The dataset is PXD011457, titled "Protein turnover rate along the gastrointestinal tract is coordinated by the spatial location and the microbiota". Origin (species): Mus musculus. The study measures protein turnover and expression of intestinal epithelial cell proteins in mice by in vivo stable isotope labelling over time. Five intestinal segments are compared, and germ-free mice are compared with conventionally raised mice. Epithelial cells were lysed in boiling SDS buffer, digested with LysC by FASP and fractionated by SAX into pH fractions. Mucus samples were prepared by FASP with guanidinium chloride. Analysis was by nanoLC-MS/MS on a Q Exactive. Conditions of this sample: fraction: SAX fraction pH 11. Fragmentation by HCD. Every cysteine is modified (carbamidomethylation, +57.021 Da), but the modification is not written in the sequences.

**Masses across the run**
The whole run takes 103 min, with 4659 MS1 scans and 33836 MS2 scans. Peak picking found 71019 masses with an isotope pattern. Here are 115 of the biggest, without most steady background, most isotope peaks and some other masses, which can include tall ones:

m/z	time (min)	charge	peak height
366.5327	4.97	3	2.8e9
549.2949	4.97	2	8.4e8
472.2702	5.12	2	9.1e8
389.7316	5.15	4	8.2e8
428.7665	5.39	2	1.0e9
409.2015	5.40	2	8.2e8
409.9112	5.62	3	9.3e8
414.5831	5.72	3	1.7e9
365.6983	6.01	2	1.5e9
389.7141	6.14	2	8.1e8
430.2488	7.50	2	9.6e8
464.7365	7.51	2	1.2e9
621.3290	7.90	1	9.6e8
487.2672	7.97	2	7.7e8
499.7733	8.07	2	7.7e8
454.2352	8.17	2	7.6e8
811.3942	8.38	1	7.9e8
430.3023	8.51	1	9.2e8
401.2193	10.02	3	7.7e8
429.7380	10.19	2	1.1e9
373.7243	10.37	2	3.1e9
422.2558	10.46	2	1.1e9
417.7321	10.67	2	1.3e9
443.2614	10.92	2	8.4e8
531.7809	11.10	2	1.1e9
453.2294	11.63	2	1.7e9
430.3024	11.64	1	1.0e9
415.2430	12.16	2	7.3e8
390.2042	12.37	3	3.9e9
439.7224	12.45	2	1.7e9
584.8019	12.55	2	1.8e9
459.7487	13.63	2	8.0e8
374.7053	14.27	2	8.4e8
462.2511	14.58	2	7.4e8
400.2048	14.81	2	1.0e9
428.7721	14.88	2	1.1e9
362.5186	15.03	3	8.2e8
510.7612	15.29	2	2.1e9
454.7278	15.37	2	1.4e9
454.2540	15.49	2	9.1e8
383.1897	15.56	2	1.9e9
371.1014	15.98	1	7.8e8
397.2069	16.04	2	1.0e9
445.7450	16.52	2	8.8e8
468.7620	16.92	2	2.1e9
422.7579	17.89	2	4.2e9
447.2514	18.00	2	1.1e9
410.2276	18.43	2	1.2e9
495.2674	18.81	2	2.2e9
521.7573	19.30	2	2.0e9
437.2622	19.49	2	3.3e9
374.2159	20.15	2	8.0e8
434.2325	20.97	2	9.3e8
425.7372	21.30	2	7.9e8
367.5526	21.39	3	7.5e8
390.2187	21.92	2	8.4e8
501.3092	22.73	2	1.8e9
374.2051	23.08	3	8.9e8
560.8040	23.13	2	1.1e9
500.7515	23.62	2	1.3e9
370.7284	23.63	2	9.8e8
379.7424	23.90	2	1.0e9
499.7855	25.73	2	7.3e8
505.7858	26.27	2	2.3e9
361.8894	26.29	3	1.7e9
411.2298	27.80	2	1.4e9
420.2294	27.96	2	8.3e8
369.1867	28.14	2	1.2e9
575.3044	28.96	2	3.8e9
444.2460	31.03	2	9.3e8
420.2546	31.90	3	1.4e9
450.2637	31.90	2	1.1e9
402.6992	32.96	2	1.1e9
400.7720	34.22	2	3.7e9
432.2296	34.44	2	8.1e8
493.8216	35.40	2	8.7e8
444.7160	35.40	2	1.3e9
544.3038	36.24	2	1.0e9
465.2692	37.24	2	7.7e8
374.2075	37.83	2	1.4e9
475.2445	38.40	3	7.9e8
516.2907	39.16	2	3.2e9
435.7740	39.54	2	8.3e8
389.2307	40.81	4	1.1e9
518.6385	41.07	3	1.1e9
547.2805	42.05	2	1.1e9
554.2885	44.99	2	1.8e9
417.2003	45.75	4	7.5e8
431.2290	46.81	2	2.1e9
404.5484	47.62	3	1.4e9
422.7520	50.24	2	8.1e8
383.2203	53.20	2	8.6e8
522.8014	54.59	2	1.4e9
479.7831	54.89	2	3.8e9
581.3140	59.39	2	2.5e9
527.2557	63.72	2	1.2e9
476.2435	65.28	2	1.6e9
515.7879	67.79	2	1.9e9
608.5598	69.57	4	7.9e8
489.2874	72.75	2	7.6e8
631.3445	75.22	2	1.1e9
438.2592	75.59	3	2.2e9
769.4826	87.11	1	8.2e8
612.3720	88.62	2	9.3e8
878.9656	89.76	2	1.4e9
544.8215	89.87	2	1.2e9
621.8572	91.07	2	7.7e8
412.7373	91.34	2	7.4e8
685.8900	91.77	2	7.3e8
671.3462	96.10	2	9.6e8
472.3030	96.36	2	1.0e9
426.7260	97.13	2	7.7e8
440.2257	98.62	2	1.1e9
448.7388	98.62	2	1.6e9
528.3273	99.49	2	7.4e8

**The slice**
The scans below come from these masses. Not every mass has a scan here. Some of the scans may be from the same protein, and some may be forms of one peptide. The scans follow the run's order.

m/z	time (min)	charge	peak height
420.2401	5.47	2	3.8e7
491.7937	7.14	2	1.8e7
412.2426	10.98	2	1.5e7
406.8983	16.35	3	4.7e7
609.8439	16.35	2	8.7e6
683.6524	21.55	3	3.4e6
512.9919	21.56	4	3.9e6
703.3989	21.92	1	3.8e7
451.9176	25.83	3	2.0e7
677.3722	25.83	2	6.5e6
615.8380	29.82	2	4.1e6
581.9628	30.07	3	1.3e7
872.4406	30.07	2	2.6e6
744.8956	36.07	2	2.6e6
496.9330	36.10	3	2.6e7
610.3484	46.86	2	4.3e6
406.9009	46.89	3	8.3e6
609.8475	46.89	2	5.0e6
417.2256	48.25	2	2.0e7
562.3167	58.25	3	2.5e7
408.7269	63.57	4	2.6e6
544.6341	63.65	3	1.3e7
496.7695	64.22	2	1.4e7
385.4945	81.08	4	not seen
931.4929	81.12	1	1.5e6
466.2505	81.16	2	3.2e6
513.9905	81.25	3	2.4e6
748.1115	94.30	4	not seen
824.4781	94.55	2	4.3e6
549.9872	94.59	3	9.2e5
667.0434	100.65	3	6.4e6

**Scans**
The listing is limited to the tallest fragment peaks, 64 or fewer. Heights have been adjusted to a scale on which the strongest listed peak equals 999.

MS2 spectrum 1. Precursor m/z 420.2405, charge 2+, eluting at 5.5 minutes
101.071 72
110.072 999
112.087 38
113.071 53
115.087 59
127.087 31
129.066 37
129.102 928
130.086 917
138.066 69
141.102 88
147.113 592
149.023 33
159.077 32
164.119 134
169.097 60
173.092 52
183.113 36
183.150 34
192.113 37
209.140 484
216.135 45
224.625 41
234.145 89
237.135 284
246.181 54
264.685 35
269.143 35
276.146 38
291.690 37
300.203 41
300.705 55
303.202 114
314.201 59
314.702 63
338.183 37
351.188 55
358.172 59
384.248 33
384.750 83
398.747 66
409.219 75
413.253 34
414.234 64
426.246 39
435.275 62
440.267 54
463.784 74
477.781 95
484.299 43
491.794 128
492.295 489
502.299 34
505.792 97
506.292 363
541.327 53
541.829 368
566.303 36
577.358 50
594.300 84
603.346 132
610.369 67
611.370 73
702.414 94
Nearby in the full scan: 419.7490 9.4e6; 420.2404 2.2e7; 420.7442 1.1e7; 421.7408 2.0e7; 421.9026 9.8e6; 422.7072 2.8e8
Best match: HVTAQGVK
Match probability: 99%
Peak labels:
110.072 imm(H)
129.102 y1-18
130.086 y1-17
147.113 y1
209.140 a2
237.135 b2
603.346 y6
303.202 y3
702.414 y7
594.300 b6
409.219 b4
101.071 imm(Q)
414.234 y4-17
358.172 internal TAQG
246.181 y2
173.092 internal TA
216.135 y4^2
338.183 b3
566.303 a6
269.143 b5^2
413.253 y4-18
502.299 y5

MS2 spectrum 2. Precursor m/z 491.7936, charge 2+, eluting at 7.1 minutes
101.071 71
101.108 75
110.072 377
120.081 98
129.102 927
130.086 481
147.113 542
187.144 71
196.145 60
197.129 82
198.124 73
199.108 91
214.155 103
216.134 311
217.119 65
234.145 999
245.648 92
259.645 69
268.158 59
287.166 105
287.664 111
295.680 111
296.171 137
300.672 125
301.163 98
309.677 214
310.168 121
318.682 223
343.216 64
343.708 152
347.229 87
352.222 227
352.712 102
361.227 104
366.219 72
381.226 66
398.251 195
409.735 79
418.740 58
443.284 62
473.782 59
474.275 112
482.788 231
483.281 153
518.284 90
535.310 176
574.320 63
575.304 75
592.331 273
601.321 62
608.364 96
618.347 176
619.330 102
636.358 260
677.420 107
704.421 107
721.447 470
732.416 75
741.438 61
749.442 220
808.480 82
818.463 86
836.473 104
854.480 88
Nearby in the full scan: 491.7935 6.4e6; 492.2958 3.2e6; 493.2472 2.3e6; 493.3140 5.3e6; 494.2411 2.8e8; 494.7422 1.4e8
Best match: QLRHTISK
Match probability: 99%
Peak labels:
234.145 y2
129.102 y1-18
147.113 y1
130.086 y1-17
721.447 a6
110.072 imm(H)
216.134 y2-18
636.358 b5
482.788 precursor-18^2
318.682 b5^2
749.442 b6
309.677 b5-18^2
398.251 b3
535.310 b4
618.347 b5-18
483.281 precursor-17^2
310.168 b5-17^2
836.473 b7
214.155 a2
619.330 b5-17
608.364 a5
518.284 b4-17
347.229 y3
818.463 b7-18
808.480 a7
409.735 b7-18^2
101.108 imm(K)
732.416 b6-17
366.219 b6-18^2
101.071 a1
259.645 b4-17^2
381.226 b3-17
217.119 y2-17
741.438 y6
268.158 b4^2
418.740 b7^2

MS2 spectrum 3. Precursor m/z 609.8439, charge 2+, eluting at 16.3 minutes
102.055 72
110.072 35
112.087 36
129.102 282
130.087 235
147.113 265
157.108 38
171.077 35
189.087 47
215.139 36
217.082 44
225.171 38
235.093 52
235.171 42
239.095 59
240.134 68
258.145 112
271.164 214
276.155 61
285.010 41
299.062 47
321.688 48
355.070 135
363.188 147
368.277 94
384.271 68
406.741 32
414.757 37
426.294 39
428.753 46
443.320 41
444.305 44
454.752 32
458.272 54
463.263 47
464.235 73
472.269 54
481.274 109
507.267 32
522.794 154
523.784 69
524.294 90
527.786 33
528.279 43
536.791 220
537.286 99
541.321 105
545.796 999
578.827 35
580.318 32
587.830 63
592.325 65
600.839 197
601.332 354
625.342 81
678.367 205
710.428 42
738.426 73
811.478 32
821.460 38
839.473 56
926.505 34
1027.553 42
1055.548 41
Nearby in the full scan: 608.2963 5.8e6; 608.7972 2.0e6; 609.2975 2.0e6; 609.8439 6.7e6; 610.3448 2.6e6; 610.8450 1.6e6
Best match: RLRDTLTSEK
Match probability: 99%
Peak labels:
601.332 precursor-17^2
129.102 y1-18
147.113 y1
130.087 y1-17
536.791 b9^2
678.367 y6
600.839 precursor-18^2
363.188 y3
258.145 y2-18
541.321 b4
524.294 b4-17
625.342 b5-17
738.426 b6-17
464.235 y4
102.055 imm(E)
276.155 y2
839.473 b7-17
472.269 b8^2
321.688 b5^2
463.263 b8-18^2
189.087 internal TS
428.753 b7^2
217.082 internal DT
528.279 b9-17^2
1055.548 b9-17
426.294 b3
112.087 imm(R-17)
215.139 internal TL
171.077 internal TS-18
926.505 b8-17
527.786 b9-18^2

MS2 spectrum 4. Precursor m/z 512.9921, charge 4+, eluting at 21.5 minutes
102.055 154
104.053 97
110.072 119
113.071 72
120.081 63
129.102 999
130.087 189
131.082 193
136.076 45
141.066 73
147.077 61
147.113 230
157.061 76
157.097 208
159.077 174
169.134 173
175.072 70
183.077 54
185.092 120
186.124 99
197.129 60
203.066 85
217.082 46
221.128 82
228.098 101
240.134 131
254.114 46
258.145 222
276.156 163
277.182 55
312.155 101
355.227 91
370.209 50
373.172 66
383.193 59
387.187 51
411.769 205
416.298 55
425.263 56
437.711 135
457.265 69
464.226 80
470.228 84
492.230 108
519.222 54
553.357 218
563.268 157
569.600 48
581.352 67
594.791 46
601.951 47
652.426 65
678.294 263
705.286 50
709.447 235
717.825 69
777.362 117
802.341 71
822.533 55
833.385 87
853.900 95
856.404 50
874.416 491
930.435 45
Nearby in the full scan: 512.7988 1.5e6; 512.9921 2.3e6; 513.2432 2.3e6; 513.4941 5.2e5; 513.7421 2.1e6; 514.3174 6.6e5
Best match: ASSPSGKMDGEKPVDASEEK
Match probability: 99%
Peak labels:
129.102 y1-18
874.416 y8
678.294 y6
147.113 y1
258.145 y2-18
131.082 a2
130.087 y1-17
159.077 b2
276.156 y2
563.268 y5
102.055 imm(E)
437.711 y8^2
777.362 y7
492.230 y4
228.098 b3-18
312.155 internal PVD
104.053 imm(M)
853.900 y16^2
470.228 internal PVDAS
141.066 b2-18
717.825 y13^2
373.172 internal VDAS
383.193 internal PVDA
387.187 y3-18
370.209 internal PSGK
856.404 y8-18
569.600 y16^3
601.951 y17^3
594.791 y11^2

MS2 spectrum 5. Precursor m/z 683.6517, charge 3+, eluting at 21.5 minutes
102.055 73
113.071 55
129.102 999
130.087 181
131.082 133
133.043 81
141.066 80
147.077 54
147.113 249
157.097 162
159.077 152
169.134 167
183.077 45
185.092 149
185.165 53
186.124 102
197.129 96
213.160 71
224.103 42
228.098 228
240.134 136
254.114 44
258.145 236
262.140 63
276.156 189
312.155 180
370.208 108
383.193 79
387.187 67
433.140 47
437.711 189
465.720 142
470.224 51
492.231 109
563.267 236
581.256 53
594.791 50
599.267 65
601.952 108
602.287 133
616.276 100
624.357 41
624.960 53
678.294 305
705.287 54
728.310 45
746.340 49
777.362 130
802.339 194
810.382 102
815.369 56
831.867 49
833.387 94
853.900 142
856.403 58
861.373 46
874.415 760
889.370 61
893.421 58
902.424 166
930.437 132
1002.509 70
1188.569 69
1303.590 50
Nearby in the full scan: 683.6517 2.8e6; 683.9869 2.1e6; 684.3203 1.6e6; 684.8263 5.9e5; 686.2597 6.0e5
The same neutral mass as scan 4, in a different charge state and at about the same time. Recurring here: scan 4's y5, y6, y7, y8, y8^2, y11^2, y16^2 and y17^3.
Best match: ASSPSGKMDGEKPVDASEEK
Match probability: 99%
Peak labels:
129.102 y1-18
874.415 y8
678.294 y6
147.113 y1
563.267 y5
258.145 y2-18
228.098 b3-18
276.156 y2
437.711 y8^2
130.087 y1-17
312.155 internal PVD
169.134 internal PV-28
902.424 y17^2
157.097 internal SP-28
159.077 b2
185.092 internal SP
853.900 y16^2
131.082 a2
602.287 y17^3 13C
777.362 y7
492.231 y4
370.208 internal PSGK
601.952 y17^3
186.124 internal GK
810.382 y15^2
616.276 internal PSGKMD
197.129 internal PV
833.387 a9
141.066 b2-18
383.193 internal PVDA
102.055 imm(E)
1002.509 y9
1188.569 y11
387.187 y3-18
599.267 internal PVDASE
856.403 y8-18
893.421 y17-18^2
470.224 internal PVDAS
594.791 y11^2
1303.590 y12
433.140 internal MDGE
861.373 b9

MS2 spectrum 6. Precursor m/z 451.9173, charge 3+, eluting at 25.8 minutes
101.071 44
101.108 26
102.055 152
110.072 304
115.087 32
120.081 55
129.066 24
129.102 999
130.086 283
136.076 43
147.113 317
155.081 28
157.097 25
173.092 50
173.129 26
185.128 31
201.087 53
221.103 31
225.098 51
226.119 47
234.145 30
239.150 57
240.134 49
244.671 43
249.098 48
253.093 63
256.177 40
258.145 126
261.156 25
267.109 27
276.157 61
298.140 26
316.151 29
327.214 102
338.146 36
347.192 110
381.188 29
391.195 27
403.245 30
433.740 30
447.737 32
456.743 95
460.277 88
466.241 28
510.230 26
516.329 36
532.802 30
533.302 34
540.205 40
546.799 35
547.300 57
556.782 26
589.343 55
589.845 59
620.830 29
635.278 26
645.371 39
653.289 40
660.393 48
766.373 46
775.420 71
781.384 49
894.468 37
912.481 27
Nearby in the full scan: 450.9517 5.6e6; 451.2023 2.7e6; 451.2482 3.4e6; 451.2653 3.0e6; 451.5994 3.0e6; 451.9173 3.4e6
Best match: LKAEHDSILAEK
Match probability: 99%
Peak labels:
129.102 y1-18
147.113 y1
110.072 imm(H)
130.086 y1-17
102.055 imm(E)
258.145 y2-18
347.192 y3
456.743 y8^2
460.277 y4
775.420 y7
276.157 y2
781.384 b7
660.393 y6
894.468 b8
338.146 internal AEH
447.737 b8^2
316.151 internal DSI
620.830 y11^2
466.241 internal KAEH
391.195 b7^2
912.481 y8
298.140 internal DSI-18
101.108 imm(K)
556.782 y10^2

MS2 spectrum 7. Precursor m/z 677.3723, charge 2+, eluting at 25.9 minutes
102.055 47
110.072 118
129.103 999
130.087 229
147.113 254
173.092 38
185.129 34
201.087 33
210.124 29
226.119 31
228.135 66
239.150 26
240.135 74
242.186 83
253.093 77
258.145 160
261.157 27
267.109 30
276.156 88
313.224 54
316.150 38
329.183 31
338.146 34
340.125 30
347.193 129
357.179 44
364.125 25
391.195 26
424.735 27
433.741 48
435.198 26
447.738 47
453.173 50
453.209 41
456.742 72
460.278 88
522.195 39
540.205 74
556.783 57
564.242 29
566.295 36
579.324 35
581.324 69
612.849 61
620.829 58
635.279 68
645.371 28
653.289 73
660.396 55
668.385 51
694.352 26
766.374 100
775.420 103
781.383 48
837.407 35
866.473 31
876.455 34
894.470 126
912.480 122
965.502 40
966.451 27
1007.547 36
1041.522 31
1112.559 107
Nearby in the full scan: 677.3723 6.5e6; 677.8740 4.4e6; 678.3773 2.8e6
Same neutral mass as scan 6, at another charge and at about the same time. Recurring here: that scan's y3, y4, y6, y7, y8, y8^2, y10^2 and y11^2.
Best match: LKAEHDSILAEK
Match probability: 99%
Peak labels:
129.103 y1-18
147.113 y1
130.087 y1-17
258.145 y2-18
347.193 y3
894.470 b8
912.480 y8
110.072 imm(H)
1112.559 y10
775.420 y7
276.156 y2
460.278 y4
242.186 b2
253.093 internal HD
456.742 y8^2
620.829 y11^2
556.783 y10^2
660.396 y6
313.224 b3
453.173 internal AEHD
781.383 b7
102.055 imm(E)
447.738 b8^2
453.209 internal HDSI
173.092 internal AE-28
316.150 internal DSI
1007.547 b9
579.324 b5
876.455 b8-18
338.146 internal AEH
185.129 internal LA
201.087 internal AE
866.473 a8
329.183 y3-18
1041.522 y9
267.109 internal EH
340.125 internal HDS
694.352 b6
391.195 b7^2

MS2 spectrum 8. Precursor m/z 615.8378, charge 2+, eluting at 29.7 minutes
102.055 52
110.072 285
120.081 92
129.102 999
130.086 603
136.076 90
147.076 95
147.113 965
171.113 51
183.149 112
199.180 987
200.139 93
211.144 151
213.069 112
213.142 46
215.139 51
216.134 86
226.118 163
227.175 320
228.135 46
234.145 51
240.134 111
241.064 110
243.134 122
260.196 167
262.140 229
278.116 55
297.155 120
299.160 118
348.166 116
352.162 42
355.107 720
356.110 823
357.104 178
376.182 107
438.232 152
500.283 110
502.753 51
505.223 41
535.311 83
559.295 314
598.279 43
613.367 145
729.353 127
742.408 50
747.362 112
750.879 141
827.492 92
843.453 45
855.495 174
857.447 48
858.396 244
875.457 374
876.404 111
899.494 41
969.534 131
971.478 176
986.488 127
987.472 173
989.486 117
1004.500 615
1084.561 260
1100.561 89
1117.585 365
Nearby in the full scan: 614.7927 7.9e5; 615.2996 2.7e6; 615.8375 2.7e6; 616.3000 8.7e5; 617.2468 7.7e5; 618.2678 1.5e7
Best match: ILETRLENDK
Match probability: 99%
Peak labels:
129.102 y1-18
199.180 a2
147.113 y1
1004.500 y8
130.086 y1-17
875.457 y7
1117.585 y9
227.175 b2
559.295 y9^2
1084.561 b9
262.140 y2
855.495 b7
987.472 y8-17
438.232 y7^2
613.367 b5
969.534 b8
986.488 y8-18
243.134 internal LE
500.283 internal LETR
376.182 y3
827.492 a7
1100.561 y9-17
102.055 imm(E)
215.139 internal LE-28
502.753 y8^2
857.447 y7-18
505.223 y4

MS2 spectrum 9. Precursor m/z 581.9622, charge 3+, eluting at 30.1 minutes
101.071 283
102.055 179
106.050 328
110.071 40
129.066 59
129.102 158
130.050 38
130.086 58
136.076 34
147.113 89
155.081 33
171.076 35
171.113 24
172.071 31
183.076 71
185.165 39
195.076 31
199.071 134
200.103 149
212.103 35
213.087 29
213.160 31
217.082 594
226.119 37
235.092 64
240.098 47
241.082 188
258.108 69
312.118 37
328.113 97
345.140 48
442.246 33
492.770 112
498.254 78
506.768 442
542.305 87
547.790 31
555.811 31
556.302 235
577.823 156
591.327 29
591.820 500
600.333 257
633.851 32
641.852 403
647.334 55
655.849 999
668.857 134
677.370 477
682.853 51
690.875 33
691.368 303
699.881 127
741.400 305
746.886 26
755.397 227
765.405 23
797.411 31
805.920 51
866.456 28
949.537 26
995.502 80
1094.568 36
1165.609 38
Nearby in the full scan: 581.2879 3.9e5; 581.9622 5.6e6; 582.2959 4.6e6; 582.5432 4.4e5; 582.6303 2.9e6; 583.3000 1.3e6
Best match: GNLRRTGQEVAQAQES
Match probability: 99%
Peak labels:
655.849 b12^2
217.082 y2-18
591.820 b11^2
506.768 b9^2
106.050 y1
691.368 b13^2
101.071 imm(Q)
556.302 b10^2
755.397 b14^2
102.055 imm(E)
200.103 internal AQ
995.502 b9-17
498.254 b9-17^2
258.108 internal QE
235.092 y2
647.334 b12-17^2
682.853 b13-17^2
345.140 y3-18
240.098 internal QE-18
1165.609 b11-17
1094.568 b10-17
442.246 b8^2
547.790 b10-17^2
172.071 b2
866.456 b8-17
746.886 b14-17^2
171.113 internal VA

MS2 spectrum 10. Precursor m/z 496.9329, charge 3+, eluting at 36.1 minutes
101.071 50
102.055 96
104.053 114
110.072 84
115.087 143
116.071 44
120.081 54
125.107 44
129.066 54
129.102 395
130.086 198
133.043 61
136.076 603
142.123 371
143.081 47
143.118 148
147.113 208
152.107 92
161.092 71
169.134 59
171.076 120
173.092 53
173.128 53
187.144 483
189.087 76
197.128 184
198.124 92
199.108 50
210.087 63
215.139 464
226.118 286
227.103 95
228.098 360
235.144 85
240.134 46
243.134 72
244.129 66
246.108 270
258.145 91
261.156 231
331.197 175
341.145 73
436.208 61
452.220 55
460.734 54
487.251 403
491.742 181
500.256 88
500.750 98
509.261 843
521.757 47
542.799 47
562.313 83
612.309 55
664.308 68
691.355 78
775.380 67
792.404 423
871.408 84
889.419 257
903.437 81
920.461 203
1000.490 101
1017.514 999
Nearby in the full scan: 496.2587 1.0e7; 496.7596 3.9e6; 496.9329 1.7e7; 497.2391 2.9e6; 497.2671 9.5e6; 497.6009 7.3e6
Best match: ITSGIPQTERMQK
Match probability: 99%
Peak labels:
1017.514 y8
509.261 y8^2
187.144 a2
215.139 b2
792.404 y6
129.102 y1-18
228.098 internal TSG-18
226.118 internal PQ
246.108 internal TSG
147.113 y1
920.461 y7
130.086 y1-17
197.128 b2-18
171.076 internal TS-18
104.053 imm(M)
1000.490 y8-17
500.750 y8-17^2
102.055 imm(E)
198.124 internal PQ-28
258.145 y2-17
500.256 y8-18^2
562.313 y4
903.437 y7-17
691.355 y5
189.087 internal TS
161.092 internal TS-28
775.380 y6-17
452.220 y7-17^2
612.309 internal PQTER
460.734 y7^2
101.071 imm(Q)

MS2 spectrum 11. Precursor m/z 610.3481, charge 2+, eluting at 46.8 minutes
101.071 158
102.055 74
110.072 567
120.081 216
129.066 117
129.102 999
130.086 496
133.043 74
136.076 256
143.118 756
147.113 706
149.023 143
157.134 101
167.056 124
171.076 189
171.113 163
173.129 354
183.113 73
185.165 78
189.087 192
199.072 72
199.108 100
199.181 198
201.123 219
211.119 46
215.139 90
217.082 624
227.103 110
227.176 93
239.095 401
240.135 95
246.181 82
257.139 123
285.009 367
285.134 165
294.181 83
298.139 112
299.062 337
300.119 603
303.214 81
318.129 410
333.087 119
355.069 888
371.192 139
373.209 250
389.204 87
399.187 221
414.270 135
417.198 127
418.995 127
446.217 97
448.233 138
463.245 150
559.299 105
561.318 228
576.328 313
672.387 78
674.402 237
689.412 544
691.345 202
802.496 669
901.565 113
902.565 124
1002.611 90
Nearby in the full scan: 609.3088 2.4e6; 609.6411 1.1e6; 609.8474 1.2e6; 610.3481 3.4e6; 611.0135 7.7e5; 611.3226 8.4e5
Best match: TDTVIILCRK selected as M+1
Match probability: 99%
Peak labels:
129.102 y1-18
147.113 y1
802.496 y6
217.082 b2
300.119 b3-18
689.412 y5
130.086 y1-17
318.129 b3
576.328 y4
399.187 b4-18
189.087 a2
463.245 y3
417.198 b4
902.565 y7 13C
901.565 y7
559.299 y4-17
446.217 y3-17
1002.611 y8
389.204 a4
303.214 y2
672.387 y5-17
133.043 imm(C(cam))
199.072 b2-18

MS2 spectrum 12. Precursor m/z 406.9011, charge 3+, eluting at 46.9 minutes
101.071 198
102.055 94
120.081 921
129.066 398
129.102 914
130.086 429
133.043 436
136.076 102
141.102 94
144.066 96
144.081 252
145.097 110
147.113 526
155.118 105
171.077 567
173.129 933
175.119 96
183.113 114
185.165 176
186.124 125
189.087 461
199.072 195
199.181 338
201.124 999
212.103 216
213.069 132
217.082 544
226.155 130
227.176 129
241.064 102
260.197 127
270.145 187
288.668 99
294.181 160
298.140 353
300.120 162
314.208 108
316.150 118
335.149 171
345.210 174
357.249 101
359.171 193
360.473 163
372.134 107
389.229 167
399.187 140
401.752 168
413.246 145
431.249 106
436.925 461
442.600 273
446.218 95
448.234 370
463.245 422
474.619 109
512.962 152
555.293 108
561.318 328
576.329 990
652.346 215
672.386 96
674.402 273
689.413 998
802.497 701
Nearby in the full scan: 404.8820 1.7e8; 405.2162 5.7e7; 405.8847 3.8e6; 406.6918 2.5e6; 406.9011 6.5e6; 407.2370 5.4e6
Best match: TDTVIILCRK
Match probability: 99%
Peak labels:
689.413 y5
576.329 y4
129.102 y1-18
802.497 y6
217.082 b2
147.113 y1
189.087 a2
133.043 imm(C(cam))
130.086 y1-17
463.245 y3
298.140 internal DTV-18
199.072 b2-18
345.210 y5^2
401.752 y6^2
300.120 b3-18
399.187 b4-18
316.150 internal DTV
314.208 internal TVI
288.668 y4^2
672.386 y5-17
446.218 y3-17

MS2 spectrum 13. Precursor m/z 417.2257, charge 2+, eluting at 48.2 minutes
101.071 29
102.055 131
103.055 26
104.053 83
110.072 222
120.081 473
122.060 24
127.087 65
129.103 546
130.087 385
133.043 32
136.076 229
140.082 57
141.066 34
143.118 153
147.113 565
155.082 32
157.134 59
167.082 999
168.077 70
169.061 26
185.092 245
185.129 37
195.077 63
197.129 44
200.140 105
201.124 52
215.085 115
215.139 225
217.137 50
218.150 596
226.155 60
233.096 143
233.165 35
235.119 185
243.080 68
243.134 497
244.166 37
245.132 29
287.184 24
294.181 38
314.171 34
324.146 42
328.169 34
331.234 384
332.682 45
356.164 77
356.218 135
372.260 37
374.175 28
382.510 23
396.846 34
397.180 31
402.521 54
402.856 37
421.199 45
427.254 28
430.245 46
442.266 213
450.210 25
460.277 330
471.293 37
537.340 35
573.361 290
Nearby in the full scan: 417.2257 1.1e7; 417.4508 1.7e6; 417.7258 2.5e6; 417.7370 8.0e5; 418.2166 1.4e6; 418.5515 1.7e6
Best match: EMLELAK
Match probability: 85%
Peak labels:
218.150 y2
147.113 y1
129.103 y1-18
130.087 y1-17
331.234 y3
460.277 y4
573.361 y5
442.266 y4-18
233.096 a2
356.218 internal LEL
102.055 a1
200.140 y2-18
104.053 imm(M)
356.164 b3-18
243.080 b2-18
201.124 y2-17
314.171 internal ELA
427.254 internal LELA
374.175 b3
287.184 y5^2

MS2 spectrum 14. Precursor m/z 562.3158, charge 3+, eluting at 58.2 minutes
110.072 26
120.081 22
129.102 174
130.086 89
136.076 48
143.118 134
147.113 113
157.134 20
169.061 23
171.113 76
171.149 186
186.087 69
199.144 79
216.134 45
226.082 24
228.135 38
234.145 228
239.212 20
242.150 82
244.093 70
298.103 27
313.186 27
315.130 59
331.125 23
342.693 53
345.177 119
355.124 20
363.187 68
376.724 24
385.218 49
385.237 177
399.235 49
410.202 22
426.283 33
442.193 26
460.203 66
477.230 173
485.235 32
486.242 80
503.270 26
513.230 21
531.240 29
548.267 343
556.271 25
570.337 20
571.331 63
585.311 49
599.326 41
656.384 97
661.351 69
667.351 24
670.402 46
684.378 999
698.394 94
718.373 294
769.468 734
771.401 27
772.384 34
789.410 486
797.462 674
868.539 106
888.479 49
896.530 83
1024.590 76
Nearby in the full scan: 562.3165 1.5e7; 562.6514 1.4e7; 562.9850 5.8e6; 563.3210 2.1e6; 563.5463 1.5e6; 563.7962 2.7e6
Best match: VVARSGNIVAGIANESK
Match probability: 99%
Peak labels:
684.378 b7
769.468 a8
797.462 b8
789.410 y8
548.267 y5
718.373 y7
234.145 y2
171.149 a2
129.102 y1-18
477.230 y4
143.118 internal VA-28
345.177 y3-18
147.113 y1
868.539 a9
656.384 a7
130.086 y1-17
896.530 b9
242.150 internal AGI
199.144 b2
171.113 internal VA
1024.590 b11
244.093 internal NE
661.351 y6
186.087 internal AN
363.187 y3
460.203 y4-17
315.130 internal ANE
342.693 b7^2
888.479 y9
399.235 b8^2
216.134 y2-18
228.135 internal NI
772.384 y8-17
426.283 b4
531.240 y5-17
313.186 internal AGIA
771.401 y8-18
226.082 internal NE-18
667.351 b7-17
331.125 internal NES
570.337 b6

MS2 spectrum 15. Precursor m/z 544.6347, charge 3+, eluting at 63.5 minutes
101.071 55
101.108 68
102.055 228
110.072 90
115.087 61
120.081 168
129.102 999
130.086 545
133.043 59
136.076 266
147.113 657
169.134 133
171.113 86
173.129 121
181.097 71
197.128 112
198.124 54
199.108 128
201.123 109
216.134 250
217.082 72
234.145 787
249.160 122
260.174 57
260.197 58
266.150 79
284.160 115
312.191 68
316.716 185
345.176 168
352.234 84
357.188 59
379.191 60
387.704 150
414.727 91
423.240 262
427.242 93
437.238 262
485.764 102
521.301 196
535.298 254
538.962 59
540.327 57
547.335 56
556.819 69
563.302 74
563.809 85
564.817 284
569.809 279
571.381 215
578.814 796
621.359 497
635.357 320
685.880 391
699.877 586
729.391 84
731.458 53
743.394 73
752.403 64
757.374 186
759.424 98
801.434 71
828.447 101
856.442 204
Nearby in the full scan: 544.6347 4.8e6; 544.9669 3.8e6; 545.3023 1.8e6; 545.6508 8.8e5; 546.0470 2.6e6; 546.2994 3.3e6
Best match: RAERFNVPVSLESK
Match probability: 99%
Peak labels:
129.102 y1-18
578.814 b10^2
234.145 y2
147.113 y1
699.877 b12^2
130.086 y1-17
635.357 b11^2
569.809 b10-18^2
437.238 b7^2
535.298 b9^2
216.134 y2-18
102.055 imm(E)
856.442 b7-17
757.374 b6-17
345.176 y3-18
120.081 imm(F)
387.704 b6^2
169.134 internal VP-28
173.129 internal SL-28
284.160 internal PVS
197.128 internal VP
201.123 internal SL
485.764 b8^2
759.424 y7
729.391 y13-18^2
266.150 internal PVS-18
563.302 y5
743.394 b13^2
217.082 internal ES
101.108 imm(K)
379.191 b6-17^2
538.962 precursor-17^3
357.188 b3

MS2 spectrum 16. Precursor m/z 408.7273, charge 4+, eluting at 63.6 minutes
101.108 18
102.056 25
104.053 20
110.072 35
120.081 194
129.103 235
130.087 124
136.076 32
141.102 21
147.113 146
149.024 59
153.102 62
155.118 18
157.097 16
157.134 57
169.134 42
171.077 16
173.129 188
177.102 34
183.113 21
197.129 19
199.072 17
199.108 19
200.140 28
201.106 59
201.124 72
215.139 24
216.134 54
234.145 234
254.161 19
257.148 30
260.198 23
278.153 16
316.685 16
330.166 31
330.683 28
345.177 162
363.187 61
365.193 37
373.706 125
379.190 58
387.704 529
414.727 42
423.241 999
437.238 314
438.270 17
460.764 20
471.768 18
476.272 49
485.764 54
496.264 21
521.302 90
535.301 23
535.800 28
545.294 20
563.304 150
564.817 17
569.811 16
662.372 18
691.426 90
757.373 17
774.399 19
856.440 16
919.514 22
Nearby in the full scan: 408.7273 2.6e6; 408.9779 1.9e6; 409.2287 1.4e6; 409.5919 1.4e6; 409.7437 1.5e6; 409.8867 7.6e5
The same neutral mass as scan 15, in a different charge state and at about the same time. The peaks in common include that scan's b6^2, b7^2, b8^2, b9^2, y1, y2 and y5.
Best match: RAERFNVPVSLESK
Match probability: 99%
Peak labels:
387.704 b6^2
437.238 b7^2
129.103 y1-18
234.145 y2
120.081 imm(F)
173.129 internal SL-28
345.177 y3-18
563.304 y5
147.113 y1
130.087 y1-17
201.124 internal SL
363.187 y3
379.190 b6-17^2
216.134 y2-18
485.764 b8^2
476.272 y4
169.134 internal VP-28
330.166 internal SLE
257.148 b4^2
330.683 b5^2
535.800 b9^2 13C
102.056 imm(E)
535.301 b9^2
183.113 internal SL-18
496.264 b4-17
545.294 y5-18
197.129 internal VP
774.399 b6
662.372 y6
101.108 imm(K)
757.373 b6-17
569.811 b10-18^2
856.440 b7-17

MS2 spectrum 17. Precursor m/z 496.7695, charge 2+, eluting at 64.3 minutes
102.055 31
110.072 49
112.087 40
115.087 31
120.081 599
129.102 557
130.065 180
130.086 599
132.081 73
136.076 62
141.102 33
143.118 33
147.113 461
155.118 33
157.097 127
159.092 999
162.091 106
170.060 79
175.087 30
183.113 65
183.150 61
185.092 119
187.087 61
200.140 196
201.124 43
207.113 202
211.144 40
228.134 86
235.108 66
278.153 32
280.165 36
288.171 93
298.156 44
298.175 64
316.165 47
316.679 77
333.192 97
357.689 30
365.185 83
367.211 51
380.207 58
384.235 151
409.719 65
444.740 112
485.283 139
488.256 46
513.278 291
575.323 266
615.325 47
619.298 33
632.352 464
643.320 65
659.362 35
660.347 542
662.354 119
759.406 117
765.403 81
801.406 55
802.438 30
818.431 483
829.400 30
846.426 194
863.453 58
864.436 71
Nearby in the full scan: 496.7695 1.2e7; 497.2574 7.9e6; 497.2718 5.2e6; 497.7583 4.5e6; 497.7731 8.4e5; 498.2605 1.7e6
Best match: NLREFWK
Match probability: 99%
Peak labels:
159.092 imm(W)
130.086 y1-17
120.081 imm(F)
129.102 y1-18
660.347 b5
818.431 a6
632.352 a5
147.113 y1
513.278 b4
200.140 a2
846.426 b6
384.235 b3
485.283 a4
333.192 y2
228.134 b2
765.403 y5
643.320 b5-17
367.211 b3-17
316.165 y2-17
488.256 precursor-17^2
112.087 imm(R-17)
619.298 internal REFW
102.055 imm(E)
829.400 b6-17
Further peaks fit a co-eluting peptide: FSPSPLSMK (2+, m/z 497.26): b2 235.108, y2 278.153, y3 365.185, y5 575.323, y6 662.354, y7 759.406

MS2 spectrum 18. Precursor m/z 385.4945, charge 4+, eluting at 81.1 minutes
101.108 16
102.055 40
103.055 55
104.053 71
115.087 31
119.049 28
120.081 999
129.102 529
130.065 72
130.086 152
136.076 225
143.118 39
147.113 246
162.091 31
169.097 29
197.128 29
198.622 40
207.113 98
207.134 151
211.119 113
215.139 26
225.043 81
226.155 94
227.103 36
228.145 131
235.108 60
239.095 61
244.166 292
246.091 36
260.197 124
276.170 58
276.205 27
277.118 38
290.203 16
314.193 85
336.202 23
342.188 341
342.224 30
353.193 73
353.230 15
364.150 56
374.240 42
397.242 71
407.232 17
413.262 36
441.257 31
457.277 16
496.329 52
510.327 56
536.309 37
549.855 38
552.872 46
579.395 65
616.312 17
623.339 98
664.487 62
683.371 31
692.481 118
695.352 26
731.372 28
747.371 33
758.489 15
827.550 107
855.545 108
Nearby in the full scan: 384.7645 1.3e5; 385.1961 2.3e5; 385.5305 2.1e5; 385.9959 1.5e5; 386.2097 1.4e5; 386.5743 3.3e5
Best match: ARNVPVRLLLYPK
Match probability: 99%
Peak labels:
129.102 y1-18
342.188 b3
244.166 y2
147.113 y1
136.076 imm(Y)
130.086 y1-17
228.145 b2
692.481 internal PVRLLL
211.119 b2-17
226.155 y2-18
314.193 a3
397.242 b7^2
579.395 internal PVRLL
510.327 b9^2
549.855 y9^2
413.262 a4
441.257 b4
407.232 y3
101.108 imm(K)
353.230 internal PVR

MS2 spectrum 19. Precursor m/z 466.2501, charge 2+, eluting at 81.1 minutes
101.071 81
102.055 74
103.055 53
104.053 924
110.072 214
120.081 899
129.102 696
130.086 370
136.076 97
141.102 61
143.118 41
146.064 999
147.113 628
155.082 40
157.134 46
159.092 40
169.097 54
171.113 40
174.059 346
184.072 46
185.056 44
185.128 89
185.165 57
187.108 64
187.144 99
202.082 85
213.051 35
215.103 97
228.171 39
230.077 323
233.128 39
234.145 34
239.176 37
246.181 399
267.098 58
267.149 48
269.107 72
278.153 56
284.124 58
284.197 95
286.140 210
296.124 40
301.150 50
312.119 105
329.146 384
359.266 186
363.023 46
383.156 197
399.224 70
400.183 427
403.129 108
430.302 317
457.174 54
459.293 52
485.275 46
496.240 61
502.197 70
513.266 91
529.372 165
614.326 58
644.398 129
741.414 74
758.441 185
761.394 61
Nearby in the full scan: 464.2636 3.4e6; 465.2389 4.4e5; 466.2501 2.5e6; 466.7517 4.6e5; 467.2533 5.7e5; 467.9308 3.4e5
Best match: [Acetyl]-MNDVAIVK
Match probability: 99%
Peak labels:
146.064 a1
104.053 imm(M)
129.102 y1-18
147.113 y1
400.183 internal NDVA
246.181 y2
329.146 internal NDV
130.086 y1-17
174.059 b1
230.077 internal ND
430.302 y4
286.140 internal DVA
359.266 y3
758.441 y7
529.372 y5
644.398 y6
403.129 b3
215.103 internal DV
284.197 internal VAI
185.128 internal AI
202.082 internal ND-28
741.414 y7-17
502.197 b4
399.224 internal DVAI
187.108 internal DV-28
157.134 internal AI-28
143.118 internal VA-28
171.113 internal VA
228.171 y2-18

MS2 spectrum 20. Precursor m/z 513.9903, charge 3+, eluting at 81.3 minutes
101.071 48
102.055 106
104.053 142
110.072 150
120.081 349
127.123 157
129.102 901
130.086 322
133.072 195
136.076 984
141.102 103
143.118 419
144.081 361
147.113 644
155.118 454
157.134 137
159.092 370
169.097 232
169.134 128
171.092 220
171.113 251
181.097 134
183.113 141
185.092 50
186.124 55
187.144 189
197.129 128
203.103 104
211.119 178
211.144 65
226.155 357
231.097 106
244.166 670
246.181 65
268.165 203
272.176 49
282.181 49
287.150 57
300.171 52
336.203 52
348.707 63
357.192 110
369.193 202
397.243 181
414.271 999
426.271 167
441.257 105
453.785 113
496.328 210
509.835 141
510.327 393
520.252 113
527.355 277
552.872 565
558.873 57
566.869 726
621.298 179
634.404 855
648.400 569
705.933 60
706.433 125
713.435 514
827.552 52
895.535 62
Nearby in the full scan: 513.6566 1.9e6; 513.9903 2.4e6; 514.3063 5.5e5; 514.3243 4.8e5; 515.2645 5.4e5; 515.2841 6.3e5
Best match: ARNVPVRLLLYPK selected as M+1
Match probability: 99%
Peak labels:
136.076 imm(Y)
129.102 y1-18
566.869 b10^2
244.166 y2
147.113 y1
648.400 b11^2
510.327 b9^2
226.155 y2-18
130.086 y1-17
397.243 b7^2
211.119 b2-17
453.785 b8^2
441.257 b4

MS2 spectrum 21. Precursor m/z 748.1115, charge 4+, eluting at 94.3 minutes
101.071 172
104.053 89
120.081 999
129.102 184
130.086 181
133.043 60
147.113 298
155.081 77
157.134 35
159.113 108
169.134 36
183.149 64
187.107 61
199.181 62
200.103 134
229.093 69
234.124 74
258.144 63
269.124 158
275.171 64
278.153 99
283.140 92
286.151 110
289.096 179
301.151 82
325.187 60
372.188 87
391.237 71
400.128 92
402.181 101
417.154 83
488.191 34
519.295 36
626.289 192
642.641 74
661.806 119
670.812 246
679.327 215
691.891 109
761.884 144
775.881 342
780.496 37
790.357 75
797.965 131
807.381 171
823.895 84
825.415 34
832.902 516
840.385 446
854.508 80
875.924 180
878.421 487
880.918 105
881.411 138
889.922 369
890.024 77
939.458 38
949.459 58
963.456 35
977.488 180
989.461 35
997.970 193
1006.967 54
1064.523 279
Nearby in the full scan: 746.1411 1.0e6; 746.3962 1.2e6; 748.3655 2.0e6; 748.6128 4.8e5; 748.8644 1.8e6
Best match: ERPQDVDQRESPLNNFSVAQCQLMK
Match probability: 99%
Peak labels:
120.081 imm(F)
832.902 b14^2
878.421 y7
840.385 b7
889.922 b15^2
775.881 b13^2
147.113 y1
1064.523 y9
670.812 b11^2
679.327 y5
997.970 b17-18^2
626.289 b5
129.102 y1-18
130.086 y1-17
977.488 y8
289.096 internal QC
101.071 imm(Q)
807.381 y6
269.124 b2-17
881.411 b15-17^2
200.103 internal AQ
661.806 b11-18^2
286.151 b2
159.113 internal SV-28
880.918 b15-18^2
402.181 internal CQL
278.153 y2
104.053 imm(M)
823.895 b14-18^2
417.154 internal QCQ
790.357 y6-17
642.641 b16^3
391.237 y3
229.093 internal NN
258.144 internal SVA
187.107 internal SV
133.043 imm(C(cam))
325.187 internal PLN
1006.967 b17^2
519.295 y4
963.456 b16^2
825.415 y14^2
488.191 internal AQCQ

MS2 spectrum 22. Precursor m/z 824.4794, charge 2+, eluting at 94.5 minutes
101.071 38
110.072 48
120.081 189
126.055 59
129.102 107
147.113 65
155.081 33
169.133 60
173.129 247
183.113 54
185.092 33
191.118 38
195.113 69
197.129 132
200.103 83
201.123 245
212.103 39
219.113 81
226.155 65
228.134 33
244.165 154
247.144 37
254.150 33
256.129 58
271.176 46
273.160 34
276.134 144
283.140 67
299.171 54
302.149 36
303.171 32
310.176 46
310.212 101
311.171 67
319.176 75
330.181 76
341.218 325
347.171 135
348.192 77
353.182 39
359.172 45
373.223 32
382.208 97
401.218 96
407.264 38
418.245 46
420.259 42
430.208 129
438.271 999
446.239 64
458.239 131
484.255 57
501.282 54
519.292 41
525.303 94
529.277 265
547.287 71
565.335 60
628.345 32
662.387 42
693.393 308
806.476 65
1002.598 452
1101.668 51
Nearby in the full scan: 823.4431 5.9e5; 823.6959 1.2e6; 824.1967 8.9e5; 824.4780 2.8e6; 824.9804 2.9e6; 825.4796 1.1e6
Best match: TVFAGAVPVLPASPPPK
Match probability: 99%
Peak labels:
438.271 y4
1002.598 y10
341.218 y3
693.393 y7
529.277 b6-18
173.129 a2
201.123 b2
120.081 imm(F)
244.165 y2
276.134 internal FAG
347.171 internal FAGA
197.129 internal VP
458.239 b5-18
129.102 y1-18
310.212 internal PVL
401.218 b4-18
525.303 y5
200.103 internal AGA
219.113 internal FA
348.192 b3
330.181 b3-18
547.287 b6
195.113 internal PP
147.113 y1
806.476 y8
226.155 y2-18
169.133 internal VP-28
565.335 internal PVLPAS
256.129 internal PAS
183.113 b2-18
299.171 internal AGAV
1101.668 y11
420.259 y4-18
519.292 a6
353.182 internal PASP
407.264 internal PVLP
191.118 internal FA-28
247.144 internal VF
185.092 internal SP
228.134 internal GAV
628.345 b7-18

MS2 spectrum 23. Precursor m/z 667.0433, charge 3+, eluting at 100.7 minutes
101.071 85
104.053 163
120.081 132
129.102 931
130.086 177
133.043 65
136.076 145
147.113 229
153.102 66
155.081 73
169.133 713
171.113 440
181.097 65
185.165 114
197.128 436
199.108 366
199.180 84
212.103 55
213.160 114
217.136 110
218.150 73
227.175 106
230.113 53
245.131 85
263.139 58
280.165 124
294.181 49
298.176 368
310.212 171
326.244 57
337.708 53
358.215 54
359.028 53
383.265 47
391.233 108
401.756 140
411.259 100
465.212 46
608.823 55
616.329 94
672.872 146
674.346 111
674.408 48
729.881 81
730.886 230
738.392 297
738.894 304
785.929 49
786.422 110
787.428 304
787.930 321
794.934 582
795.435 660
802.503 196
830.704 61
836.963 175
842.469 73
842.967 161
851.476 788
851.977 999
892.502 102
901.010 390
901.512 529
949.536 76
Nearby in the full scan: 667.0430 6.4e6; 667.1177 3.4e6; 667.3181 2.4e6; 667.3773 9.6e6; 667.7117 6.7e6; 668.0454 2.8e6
Best match: TPVLLMLGQEDRRVPFK
Match probability: 99%
Peak labels:
851.977 y14^2 13C
129.102 y1-18
851.476 y14^2
169.133 internal PV-28
795.435 y13^2 13C
794.934 y13^2
901.512 y15^2 13C
171.113 a2
197.128 internal PV
901.010 y15^2
298.176 b3
199.108 b2
738.894 y12^2 13C
738.392 y12^2
147.113 y1
802.503 y6
130.086 y1-17
310.212 internal PVL
104.053 imm(M)
842.967 y14-17^2
672.872 y11^2
401.756 y6^2
120.081 imm(F)
280.165 b3-18
185.165 internal VL-28
213.160 internal VL
786.422 y13-17^2
217.136 internal LM-28
391.233 y3
227.175 internal LL
892.502 y15-17^2
411.259 b4
616.329 y10^2
101.071 imm(Q)
245.131 internal LM
199.180 internal LL-28
729.881 y12-17^2
949.536 y16^2
842.469 y14-18^2
181.097 b2-18
326.244 internal VLL
358.215 internal LLM
785.929 y13-18^2
294.181 y2
383.265 a4

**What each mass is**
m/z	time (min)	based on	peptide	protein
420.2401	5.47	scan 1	HVTAQGVK	Cog6
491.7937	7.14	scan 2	QLRHTISK	Ivd
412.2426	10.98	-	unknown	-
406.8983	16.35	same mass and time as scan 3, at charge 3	RLRDTLTSEK	Cacybp
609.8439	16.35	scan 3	RLRDTLTSEK	Cacybp
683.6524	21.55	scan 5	ASSPSGKMDGEKPVDASEEK	Tars1
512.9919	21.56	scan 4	ASSPSGKMDGEKPVDASEEK	Tars1
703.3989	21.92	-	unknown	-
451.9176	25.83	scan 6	LKAEHDSILAEK	Tars1
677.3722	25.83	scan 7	LKAEHDSILAEK	Tars1
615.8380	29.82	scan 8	ILETRLENDK	Cog6
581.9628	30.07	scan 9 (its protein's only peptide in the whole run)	GNLRRTGQEVAQAQES	Fam107b (rests on one peptide)
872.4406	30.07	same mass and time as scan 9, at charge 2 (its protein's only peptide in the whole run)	GNLRRTGQEVAQAQES	Fam107b (rests on one peptide)
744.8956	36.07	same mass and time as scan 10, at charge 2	ITSGIPQTERMQK	Sarnp
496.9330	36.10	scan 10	ITSGIPQTERMQK	Sarnp
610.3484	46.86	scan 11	TDTVIILCRK selected as M+1	Cacybp
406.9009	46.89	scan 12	TDTVIILCRK	Cacybp
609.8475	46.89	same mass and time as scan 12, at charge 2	TDTVIILCRK	Cacybp
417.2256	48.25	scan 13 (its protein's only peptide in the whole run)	EMLELAK	Psmd14 (rests on one peptide)
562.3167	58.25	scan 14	VVARSGNIVAGIANESK	Gmps
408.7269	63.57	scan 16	RAERFNVPVSLESK	Sarnp
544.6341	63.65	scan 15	RAERFNVPVSLESK	Sarnp
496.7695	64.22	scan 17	NLREFWK	Ivd
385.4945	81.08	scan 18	ARNVPVRLLLYPK	Apeh
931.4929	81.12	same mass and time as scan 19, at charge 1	[Acetyl]-MNDVAIVK	Akt1
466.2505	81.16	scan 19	[Acetyl]-MNDVAIVK	Akt1
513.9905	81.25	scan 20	ARNVPVRLLLYPK selected as M+1	Apeh
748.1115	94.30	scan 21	ERPQDVDQRESPLNNFSVAQCQLMK	Akt1
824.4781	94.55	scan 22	TVFAGAVPVLPASPPPK	Eps15l1
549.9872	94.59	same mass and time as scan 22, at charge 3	TVFAGAVPVLPASPPPK	Eps15l1
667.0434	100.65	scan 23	TPVLLMLGQEDRRVPFK	Apeh

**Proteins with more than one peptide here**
- Scans 1 and 8: 2 peptides of Conserved oligomeric Golgi complex subunit 6 (Cog6, Q8R3I3). These scans cover residues 42-51 and 332-339 of its 657 residues.
- Scans 2 and 17: 2 peptides of Isovaleryl-CoA dehydrogenase, mitochondrial (Ivd, Q9JHI5). These scans cover residues 49-56 and 77-83 of its 424 residues.
- Scans 3, 11 and 12: 2 peptides of Calcyclin-binding protein (Cacybp, Q9CXW3). These scans cover residues 26-35 and 148-157 of its 229 residues.
- Scans 4, 5, 6 and 7: 2 peptides of Threonine--tRNA ligase 1, cytoplasmic (Tars1, Q9D0R2). These scans cover residues 6-25 and 63-74 of its 722 residues.
- Scans 10, 15 and 16: 2 peptides of SAP domain-containing ribonucleoprotein (Sarnp, Q9D1J3). These scans cover residues 93-119 of its 210 residues.
- Scans 18, 20 and 23: 2 peptides of Acylamino-acid-releasing enzyme (Apeh, Q8R146). These scans cover residues 665-681 and 692-704 of its 732 residues.
- Scans 19 and 21: 2 peptides of RAC-alpha serine/threonine-protein kinase (Akt1, P31750). These scans cover residues 1-8 and 40-64 of its 480 residues.